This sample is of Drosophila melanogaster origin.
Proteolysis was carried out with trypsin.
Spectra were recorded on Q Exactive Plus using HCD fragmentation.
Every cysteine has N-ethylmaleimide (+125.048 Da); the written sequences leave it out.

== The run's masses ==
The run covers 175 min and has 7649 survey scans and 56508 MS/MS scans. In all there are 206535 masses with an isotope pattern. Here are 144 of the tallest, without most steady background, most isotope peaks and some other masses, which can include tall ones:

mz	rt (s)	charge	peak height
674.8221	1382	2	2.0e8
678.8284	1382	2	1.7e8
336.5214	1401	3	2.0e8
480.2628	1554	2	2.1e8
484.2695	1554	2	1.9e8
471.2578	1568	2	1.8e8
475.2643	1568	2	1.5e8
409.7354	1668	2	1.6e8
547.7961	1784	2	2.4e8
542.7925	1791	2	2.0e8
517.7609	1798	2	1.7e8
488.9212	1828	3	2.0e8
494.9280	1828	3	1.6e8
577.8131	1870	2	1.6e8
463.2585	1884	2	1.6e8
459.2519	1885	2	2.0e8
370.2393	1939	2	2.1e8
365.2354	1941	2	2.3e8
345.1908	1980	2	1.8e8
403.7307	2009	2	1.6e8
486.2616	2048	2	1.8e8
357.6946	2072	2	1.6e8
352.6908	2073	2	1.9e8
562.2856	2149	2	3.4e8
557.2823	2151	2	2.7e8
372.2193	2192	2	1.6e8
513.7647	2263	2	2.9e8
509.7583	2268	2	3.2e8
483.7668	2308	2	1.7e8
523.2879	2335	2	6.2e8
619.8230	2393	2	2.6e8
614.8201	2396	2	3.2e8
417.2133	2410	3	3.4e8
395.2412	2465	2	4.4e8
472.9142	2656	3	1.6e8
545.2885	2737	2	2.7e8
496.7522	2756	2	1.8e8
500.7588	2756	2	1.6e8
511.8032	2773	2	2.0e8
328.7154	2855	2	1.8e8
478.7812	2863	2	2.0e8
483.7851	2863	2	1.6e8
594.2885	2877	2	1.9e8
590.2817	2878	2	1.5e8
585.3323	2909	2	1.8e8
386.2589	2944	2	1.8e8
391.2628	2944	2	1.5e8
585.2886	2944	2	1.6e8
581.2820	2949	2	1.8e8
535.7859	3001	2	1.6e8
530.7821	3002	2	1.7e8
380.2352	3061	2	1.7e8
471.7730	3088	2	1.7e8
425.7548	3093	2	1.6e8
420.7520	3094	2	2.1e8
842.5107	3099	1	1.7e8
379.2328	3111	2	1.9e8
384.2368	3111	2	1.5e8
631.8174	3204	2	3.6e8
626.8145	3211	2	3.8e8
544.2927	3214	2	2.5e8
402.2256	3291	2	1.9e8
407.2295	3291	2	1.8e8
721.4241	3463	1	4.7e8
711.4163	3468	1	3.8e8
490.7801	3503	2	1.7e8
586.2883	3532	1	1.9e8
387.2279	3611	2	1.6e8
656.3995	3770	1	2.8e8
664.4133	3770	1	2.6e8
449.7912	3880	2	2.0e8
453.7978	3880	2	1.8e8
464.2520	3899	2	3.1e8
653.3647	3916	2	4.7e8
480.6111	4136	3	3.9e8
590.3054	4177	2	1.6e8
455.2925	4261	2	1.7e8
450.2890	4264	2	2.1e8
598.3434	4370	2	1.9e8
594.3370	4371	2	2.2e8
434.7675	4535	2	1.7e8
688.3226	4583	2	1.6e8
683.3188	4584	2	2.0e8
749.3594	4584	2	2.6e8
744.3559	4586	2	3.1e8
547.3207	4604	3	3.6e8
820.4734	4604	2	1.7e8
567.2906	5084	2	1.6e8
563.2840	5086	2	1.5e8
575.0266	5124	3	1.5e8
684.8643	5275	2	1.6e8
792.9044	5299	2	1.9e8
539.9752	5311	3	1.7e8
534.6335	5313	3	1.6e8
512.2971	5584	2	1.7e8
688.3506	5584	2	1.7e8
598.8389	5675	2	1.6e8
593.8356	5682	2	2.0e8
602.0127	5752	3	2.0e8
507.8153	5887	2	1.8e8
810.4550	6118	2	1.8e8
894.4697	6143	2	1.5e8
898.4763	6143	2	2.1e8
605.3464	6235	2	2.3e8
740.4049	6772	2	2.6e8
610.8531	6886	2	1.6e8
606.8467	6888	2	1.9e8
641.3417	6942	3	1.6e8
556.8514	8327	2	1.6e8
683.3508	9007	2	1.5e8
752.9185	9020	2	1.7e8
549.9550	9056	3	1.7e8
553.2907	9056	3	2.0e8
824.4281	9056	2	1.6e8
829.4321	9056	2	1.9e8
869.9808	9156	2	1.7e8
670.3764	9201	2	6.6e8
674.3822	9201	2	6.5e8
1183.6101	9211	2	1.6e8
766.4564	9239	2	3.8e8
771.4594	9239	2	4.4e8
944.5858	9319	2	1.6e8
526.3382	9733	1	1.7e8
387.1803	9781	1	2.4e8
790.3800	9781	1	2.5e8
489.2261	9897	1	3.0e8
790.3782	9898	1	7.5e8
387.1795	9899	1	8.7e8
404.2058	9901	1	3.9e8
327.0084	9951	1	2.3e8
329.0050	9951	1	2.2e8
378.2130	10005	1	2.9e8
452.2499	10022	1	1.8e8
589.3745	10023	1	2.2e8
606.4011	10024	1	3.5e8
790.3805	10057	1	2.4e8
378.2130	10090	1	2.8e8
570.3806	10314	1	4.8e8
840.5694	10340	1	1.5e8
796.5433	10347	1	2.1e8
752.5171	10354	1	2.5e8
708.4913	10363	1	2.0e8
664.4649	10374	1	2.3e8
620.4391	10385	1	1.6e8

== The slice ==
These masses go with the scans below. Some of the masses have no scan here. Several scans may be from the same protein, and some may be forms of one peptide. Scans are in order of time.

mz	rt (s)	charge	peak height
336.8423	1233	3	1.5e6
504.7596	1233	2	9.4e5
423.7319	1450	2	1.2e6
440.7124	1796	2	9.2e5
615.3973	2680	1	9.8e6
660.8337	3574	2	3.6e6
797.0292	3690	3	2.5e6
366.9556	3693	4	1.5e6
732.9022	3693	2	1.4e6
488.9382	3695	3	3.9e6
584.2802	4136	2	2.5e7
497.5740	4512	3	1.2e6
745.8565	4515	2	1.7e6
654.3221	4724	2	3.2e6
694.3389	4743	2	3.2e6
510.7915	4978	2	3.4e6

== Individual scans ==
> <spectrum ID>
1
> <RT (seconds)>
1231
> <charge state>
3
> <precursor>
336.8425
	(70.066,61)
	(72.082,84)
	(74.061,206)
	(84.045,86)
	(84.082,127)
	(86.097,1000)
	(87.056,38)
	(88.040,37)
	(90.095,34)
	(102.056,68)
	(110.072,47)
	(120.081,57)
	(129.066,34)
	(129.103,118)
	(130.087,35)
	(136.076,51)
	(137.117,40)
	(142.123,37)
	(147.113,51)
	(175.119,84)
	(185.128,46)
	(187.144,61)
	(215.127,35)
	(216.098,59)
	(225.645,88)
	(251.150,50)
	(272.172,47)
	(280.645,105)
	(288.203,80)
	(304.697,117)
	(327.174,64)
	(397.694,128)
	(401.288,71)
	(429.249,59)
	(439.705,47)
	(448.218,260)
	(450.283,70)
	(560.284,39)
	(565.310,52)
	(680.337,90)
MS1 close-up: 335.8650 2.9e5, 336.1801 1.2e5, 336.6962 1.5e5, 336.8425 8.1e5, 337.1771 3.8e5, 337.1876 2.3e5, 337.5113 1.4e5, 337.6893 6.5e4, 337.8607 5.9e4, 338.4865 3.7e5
Peak assignments: 147.113 (y1), 74.061 (y1(2+)), 450.283 (y3), 225.645 (y3(2+)), 565.310 (y4), 680.337 (y5), 397.694 (y6(2+)), 448.218 (y7(2+)), 129.103 (y1-H2O), 130.087 (y1-NH3), 439.705 (y7-NH3(2+)), 187.144 (a2), 216.098 (int. TN), 84.082 (K-NH3 immonium), 86.097 (L/I immonium), 87.056 (N immonium), 88.040 (D immonium), 120.081 (F immonium)
Peptide: LTNDDFRK (prob. 99%)

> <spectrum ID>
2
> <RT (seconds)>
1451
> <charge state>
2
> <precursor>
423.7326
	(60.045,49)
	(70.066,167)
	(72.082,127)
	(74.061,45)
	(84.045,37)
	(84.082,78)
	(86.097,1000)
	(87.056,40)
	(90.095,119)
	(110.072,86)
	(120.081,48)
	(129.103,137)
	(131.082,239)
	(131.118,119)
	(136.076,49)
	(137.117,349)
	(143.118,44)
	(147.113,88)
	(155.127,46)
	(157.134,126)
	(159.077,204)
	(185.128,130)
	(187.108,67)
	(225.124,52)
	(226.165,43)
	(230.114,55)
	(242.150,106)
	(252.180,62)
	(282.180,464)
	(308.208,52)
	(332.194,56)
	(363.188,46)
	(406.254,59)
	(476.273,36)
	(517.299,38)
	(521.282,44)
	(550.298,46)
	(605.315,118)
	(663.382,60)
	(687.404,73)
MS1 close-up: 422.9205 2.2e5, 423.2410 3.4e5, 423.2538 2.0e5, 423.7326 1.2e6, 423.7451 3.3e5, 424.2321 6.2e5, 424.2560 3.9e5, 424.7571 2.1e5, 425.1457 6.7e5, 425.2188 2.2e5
Peak assignments: 147.113 (y1), 363.188 (y3), 476.273 (y4), 605.315 (y5), 242.150 (b2), 129.103 (y1-H2O), 225.124 (b2-NH3), 60.045 (S immonium), 84.045 (E-H2O immonium), 84.082 (K-NH3 immonium), 86.097 (L/I immonium)
Peptide: LQELSEK (prob. 70%)

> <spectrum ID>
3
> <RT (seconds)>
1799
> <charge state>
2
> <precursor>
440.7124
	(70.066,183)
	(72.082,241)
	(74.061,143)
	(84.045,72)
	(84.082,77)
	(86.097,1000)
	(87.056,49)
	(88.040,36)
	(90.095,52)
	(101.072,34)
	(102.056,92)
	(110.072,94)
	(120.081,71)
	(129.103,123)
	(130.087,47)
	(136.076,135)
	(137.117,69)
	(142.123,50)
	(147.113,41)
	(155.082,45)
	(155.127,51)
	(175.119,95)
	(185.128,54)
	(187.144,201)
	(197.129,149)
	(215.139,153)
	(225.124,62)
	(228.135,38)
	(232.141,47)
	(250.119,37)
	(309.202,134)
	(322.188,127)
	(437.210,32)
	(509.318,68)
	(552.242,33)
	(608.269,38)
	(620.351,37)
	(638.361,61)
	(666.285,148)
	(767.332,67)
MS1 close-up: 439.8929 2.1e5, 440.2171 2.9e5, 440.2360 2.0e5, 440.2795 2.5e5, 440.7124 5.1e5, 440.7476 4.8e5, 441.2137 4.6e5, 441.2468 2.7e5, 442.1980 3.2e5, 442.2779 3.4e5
Compared with scan 1, the neutral mass is about 128.10 Da lighter. Shifted by that mass: scan 1's y3 to 322.188 (y2 here), y4 to 437.210 (y3 here), y5 to 552.242 (y4 here).
Peak assignments: 175.119 (y1), 322.188 (y2), 437.210 (y3), 552.242 (y4), 666.285 (y5), 767.332 (y6), 215.139 (b2), 197.129 (b2-H2O), 187.144 (a2), 74.061 (T immonium), 86.097 (L/I immonium), 87.056 (N immonium), 88.040 (D immonium), 120.081 (F immonium)
Peptide: LTNDDFR (prob. 99%)

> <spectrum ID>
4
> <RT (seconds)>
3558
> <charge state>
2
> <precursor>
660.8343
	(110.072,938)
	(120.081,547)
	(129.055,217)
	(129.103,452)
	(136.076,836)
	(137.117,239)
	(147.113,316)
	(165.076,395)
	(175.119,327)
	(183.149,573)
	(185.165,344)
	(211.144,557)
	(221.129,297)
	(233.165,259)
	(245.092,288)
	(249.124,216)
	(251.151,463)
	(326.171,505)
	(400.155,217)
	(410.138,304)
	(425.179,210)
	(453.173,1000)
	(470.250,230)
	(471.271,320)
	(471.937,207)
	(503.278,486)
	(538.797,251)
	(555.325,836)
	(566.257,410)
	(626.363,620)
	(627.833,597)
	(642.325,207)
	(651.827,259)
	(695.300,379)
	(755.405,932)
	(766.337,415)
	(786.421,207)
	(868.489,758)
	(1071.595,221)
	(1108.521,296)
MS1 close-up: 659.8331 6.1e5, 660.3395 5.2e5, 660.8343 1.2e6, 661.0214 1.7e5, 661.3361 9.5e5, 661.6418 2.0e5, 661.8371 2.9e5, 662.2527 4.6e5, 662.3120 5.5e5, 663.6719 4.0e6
Peak assignments: 175.119 (y1), 555.325 (y5), 626.363 (y6), 755.405 (y7), 868.489 (y8), 503.278 (y9(2+)), 538.797 (y10(2+)), 453.173 (b4), 566.257 (b5), 695.300 (b6), 766.337 (b7), 425.179 (a4), 651.827 (prec-H2O(2+)), 251.151 (int. HL), 110.072 (H immonium)
Peptide: [Acetyl]-SDAHLEAPPSVR (prob. 99%)

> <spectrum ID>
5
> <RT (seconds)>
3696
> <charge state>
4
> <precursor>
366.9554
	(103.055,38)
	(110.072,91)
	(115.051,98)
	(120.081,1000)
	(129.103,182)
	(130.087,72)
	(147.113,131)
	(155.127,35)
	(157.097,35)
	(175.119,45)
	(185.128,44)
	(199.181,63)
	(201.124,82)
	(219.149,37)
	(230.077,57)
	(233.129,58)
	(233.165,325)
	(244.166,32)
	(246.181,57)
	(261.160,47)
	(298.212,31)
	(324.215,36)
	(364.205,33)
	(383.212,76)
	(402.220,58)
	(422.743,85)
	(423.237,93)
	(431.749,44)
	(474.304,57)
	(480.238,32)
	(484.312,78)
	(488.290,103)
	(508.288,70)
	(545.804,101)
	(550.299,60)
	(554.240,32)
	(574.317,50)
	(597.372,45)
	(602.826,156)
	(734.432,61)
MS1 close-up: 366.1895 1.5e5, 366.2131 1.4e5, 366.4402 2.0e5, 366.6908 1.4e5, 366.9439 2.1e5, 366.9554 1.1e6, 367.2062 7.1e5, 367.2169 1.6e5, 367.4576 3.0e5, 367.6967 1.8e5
Peak assignments: 147.113 (y1), 246.181 (y2), 597.372 (y5), 734.432 (y6), 431.749 (y7(2+)), 488.290 (y8(2+)), 545.804 (y9(2+)), 364.205 (y9(3+)), 574.317 (y10(2+)), 383.212 (y10(3+)), 602.826 (y11(2+)), 402.220 (y11(3+)), 261.160 (b2), 129.103 (y1-H2O), 130.087 (y1-NH3), 422.743 (y7-H2O(2+)), 423.237 (y7-NH3(2+)), 233.165 (a2), 115.051 (int. GG), 230.077 (int. GGD), 110.072 (H immonium), 120.081 (F immonium)
Peptide: FLGGDIQHTHLVK (prob. 99%)

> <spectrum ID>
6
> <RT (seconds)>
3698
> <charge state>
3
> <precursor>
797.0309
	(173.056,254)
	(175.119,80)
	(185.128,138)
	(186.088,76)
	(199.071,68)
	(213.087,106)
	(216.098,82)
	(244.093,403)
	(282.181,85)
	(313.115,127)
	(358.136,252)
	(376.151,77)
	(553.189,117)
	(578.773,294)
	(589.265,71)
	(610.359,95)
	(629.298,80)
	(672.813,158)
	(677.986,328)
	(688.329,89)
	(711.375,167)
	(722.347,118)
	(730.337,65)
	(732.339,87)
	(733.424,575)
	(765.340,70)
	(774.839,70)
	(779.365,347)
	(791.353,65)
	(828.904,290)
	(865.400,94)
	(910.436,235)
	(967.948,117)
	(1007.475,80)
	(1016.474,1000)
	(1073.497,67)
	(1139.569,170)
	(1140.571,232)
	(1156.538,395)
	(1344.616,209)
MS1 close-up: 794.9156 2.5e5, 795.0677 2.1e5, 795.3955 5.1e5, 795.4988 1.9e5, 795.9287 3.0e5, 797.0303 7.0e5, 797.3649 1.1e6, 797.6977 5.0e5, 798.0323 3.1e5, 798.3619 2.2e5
Peak assignments: 185.128 (y1), 865.400 (y8), 1156.538 (y11), 578.773 (y11(2+)), 629.298 (y12(2+)), 1344.616 (y13), 672.813 (y13(2+)), 722.347 (y14(2+)), 779.365 (y15(2+)), 828.904 (y16(2+)), 910.436 (y17(2+)), 967.948 (y18(2+)), 1016.474 (y19(2+)), 1073.497 (y20(2+)), 173.056 (b2), 244.093 (b3), 358.136 (b4), 791.353 (b16(2+)), 1007.475 (y19-H2O(2+)), 553.189 (b6-NH3), 216.098 (a3), 186.088 (int. AN), 213.087 (int. PD), 376.151 (int. PDY), 589.265 (int. PDYVN), 688.329 (int. PDYVNV)
Peptide: DGANPDYVNVSTPGHGSSTNAYR[Label:13C(6)15N(4)] (prob. 99%)

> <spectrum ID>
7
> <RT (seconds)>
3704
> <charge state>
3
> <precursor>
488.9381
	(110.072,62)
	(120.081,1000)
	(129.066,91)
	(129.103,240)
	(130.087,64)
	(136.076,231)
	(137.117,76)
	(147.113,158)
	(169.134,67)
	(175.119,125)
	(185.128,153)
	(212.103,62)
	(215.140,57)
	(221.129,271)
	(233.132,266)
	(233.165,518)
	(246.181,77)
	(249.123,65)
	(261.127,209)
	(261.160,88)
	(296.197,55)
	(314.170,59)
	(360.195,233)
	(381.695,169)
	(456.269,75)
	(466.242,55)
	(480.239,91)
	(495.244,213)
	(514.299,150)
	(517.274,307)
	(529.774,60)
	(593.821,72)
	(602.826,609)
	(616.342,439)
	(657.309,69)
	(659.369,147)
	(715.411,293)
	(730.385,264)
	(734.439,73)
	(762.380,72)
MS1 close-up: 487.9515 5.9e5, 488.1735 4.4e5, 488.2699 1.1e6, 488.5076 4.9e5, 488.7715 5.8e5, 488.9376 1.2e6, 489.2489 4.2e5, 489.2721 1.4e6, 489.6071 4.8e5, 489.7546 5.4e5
The same neutral mass as scan 5, in a different charge state and at about the same time. Shared peaks include scan 5's b2, y1, y2, y6 and y11(2+).
Peak assignments: 147.113 (y1), 246.181 (y2), 734.439 (y6), 602.826 (y11(2+)), 659.369 (y12(2+)), 261.160 (b2), 129.103 (y1-H2O), 130.087 (y1-NH3), 593.821 (y11-H2O(2+)), 233.165 (a2), 110.072 (H immonium), 120.081 (F immonium)
Peptide: FLGGDIQHTHLVK (prob. 90%)

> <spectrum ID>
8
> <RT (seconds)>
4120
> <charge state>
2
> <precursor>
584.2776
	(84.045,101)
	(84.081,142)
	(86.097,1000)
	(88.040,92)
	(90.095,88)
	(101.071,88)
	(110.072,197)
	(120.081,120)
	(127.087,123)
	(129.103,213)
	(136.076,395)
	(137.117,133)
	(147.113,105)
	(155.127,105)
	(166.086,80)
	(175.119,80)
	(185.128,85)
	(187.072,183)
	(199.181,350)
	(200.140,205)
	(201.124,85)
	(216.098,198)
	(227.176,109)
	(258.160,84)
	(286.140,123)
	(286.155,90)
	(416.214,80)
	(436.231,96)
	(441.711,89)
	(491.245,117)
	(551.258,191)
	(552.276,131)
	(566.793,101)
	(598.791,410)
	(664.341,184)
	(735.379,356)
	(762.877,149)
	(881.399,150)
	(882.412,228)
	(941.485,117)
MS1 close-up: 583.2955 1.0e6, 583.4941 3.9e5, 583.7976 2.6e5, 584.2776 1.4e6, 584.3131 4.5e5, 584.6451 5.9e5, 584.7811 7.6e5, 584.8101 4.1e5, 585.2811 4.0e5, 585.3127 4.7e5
Peak assignments: 175.119 (y1), 436.231 (y3), 551.258 (y4), 664.341 (y5), 735.379 (y6), 882.412 (y7), 441.711 (y7(2+)), 491.245 (y8(2+)), 187.072 (b2), 286.140 (b3), 552.276 (prec-CH4SO(2+)), 84.045 (E-H2O immonium), 86.097 (L/I immonium), 88.040 (D immonium), 120.081 (F immonium)
Peptide: GEVM[Oxidation]ALDFNR (prob. 99%)

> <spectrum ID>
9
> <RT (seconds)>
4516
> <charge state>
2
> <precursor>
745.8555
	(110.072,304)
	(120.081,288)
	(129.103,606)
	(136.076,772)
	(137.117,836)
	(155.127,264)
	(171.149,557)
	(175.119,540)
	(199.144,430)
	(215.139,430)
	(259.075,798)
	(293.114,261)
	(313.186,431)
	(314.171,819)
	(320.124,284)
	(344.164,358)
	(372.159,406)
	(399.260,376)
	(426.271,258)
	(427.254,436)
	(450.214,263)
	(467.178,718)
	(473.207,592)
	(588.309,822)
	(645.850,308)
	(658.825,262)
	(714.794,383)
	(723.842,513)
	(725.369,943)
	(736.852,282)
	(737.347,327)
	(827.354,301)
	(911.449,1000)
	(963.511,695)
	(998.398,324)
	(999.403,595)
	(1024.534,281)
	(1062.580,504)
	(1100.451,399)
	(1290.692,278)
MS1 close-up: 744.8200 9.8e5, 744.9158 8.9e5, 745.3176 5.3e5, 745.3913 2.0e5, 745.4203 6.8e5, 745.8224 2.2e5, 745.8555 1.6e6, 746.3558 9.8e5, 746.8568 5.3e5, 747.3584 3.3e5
Peak assignments: 175.119 (y1), 588.309 (y5), 725.369 (y6), 911.449 (y7), 1024.534 (y8), 658.825 (y10(2+)), 467.178 (b4), 320.124 (b3-H2O), 736.852 (prec-H2O(2+)), 737.347 (prec-NH3(2+)), 110.072 (H immonium), 136.076 (Y immonium)
Peptide: SSYEIWHGINER (prob. 99%)

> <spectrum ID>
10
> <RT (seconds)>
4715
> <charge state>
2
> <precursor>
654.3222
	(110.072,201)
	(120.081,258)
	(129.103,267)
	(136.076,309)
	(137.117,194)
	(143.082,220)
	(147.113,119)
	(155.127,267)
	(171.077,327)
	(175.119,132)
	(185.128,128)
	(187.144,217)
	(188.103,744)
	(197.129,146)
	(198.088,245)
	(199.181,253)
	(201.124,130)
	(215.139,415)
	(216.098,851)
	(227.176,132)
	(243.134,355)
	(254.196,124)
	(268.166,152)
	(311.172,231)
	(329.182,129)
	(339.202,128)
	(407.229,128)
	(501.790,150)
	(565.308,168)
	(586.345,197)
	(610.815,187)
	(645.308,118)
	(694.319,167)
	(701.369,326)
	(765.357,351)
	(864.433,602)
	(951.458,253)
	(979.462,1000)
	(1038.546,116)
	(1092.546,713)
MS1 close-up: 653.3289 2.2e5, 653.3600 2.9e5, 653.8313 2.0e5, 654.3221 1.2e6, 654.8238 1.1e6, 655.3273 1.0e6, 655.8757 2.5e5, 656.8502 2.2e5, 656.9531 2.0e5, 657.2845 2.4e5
Peak assignments: 155.127 (y1), 254.196 (y2), 586.345 (y5), 701.369 (y6), 864.433 (y7), 979.462 (y8), 1092.546 (y9), 216.098 (b2), 329.182 (b3), 137.117 (y1-H2O), 198.088 (b2-H2O), 311.172 (b3-H2O), 188.103 (a2), 187.144 (int. TL-CO), 197.129 (int. TL-H2O), 215.139 (int. TL), 120.081 (F immonium), 136.076 (Y immonium)
Peptide: NTLDYDANFVK[Label:13C(6)15N(2)] (prob. 99%)

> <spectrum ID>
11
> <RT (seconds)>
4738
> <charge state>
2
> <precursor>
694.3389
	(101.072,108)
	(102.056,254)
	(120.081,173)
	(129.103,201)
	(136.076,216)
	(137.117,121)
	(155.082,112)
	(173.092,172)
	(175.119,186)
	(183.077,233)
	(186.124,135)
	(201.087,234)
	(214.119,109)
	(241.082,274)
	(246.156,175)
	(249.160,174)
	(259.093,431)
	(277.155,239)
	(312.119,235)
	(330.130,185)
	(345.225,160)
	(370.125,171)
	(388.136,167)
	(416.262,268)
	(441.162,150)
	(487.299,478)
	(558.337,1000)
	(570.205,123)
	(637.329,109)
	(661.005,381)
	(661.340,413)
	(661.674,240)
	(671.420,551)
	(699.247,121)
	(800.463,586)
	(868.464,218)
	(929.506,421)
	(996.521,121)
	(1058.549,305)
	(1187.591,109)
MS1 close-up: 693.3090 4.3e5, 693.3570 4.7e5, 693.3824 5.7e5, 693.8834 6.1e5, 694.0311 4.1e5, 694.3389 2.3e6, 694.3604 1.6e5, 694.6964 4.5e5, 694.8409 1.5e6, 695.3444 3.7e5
Peak assignments: 175.119 (y1), 246.156 (y2), 345.225 (y3), 416.262 (y4), 487.299 (y5), 558.337 (y6), 671.420 (y7), 800.463 (y8), 929.506 (y9), 1058.549 (y10), 1187.591 (y11), 201.087 (b2), 330.130 (b3), 183.077 (b2-H2O), 312.119 (b3-H2O), 441.162 (b4-H2O), 570.205 (b5-H2O), 699.247 (b6-H2O), 102.056 (a1), 173.092 (a2), 214.119 (int. AAA), 241.082 (int. EE-H2O), 259.093 (int. EE), 370.125 (int. EEE-H2O), 388.136 (int. EEE)
Peptide: EAEEEEIAAAVAR (prob. 99%)

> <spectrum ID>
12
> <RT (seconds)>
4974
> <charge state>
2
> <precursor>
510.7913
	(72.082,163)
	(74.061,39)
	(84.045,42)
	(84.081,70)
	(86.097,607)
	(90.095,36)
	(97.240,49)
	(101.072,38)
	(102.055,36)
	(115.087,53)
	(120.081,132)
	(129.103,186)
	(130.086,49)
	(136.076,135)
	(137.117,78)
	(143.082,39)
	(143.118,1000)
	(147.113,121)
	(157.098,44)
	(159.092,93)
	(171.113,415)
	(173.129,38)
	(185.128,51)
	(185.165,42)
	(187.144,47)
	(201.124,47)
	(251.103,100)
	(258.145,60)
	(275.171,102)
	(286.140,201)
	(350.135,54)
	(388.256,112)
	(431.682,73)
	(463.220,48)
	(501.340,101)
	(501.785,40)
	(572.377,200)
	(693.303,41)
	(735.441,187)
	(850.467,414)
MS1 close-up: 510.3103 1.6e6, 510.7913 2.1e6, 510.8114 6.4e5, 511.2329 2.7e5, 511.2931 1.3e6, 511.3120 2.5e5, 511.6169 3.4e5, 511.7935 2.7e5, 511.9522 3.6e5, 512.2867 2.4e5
Peak assignments: 147.113 (y1), 275.171 (y2), 388.256 (y3), 501.340 (y4), 572.377 (y5), 735.441 (y6), 850.467 (y7), 171.113 (b2), 286.140 (b3), 129.103 (y1-H2O), 130.086 (y1-NH3), 143.118 (a2), 258.145 (a3), 501.785 (prec-H2O(2+)), 185.128 (int. AL), 350.135 (int. DYA), 463.220 (int. LDYA), 84.045 (Q-NH3 immonium), 84.081 (K-NH3 immonium), 86.097 (L/I immonium), 101.072 (Q immonium), 136.076 (Y immonium)
Peptide: GLDYALLQK (prob. 99%)

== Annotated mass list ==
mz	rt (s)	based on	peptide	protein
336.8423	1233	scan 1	LTNDDFRK	beag
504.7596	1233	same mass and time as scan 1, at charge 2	LTNDDFRK	beag
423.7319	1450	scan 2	LQELSEK (uncertain)	beag, if the peptide is right
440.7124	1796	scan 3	LTNDDFR	beag
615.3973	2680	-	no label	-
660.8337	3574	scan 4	[Acetyl]-SDAHLEAPPSVR	beag
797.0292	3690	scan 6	DGANPDYVNVSTPGHGSSTNAYR[Label:13C(6)15N(4)]	beag
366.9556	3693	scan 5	FLGGDIQHTHLVK	beag
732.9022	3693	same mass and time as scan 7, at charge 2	FLGGDIQHTHLVK	beag
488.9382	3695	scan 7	FLGGDIQHTHLVK	beag
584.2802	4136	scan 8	GEVM[Oxidation]ALDFNR	RE36966p (Q9VUQ7)
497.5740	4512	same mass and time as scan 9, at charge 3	SSYEIWHGINER	RE36966p (Q9VUQ7)
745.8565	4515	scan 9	SSYEIWHGINER	RE36966p (Q9VUQ7)
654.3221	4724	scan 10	NTLDYDANFVK[Label:13C(6)15N(2)]	RE36966p (Q9VUQ7)
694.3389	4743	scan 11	EAEEEEIAAAVAR	beag
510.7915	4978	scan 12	GLDYALLQK	beag

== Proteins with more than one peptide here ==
- Scans 1, 3, 4, 5, 6, 7, 11 and 12: 7 peptides of Beag (beag, Q9VHH8). These scans cover residues 2-21, 112-134, 159-180 and 189-201 of its 557 residues. Scan 2 may belong here too.
- Scans 8, 9 and 10: 3 peptides of RE36966p (Dmel\CG7739, Q9VUQ7). These scans cover residues 137-146, 213-224 and 415-425 of its 596 residues.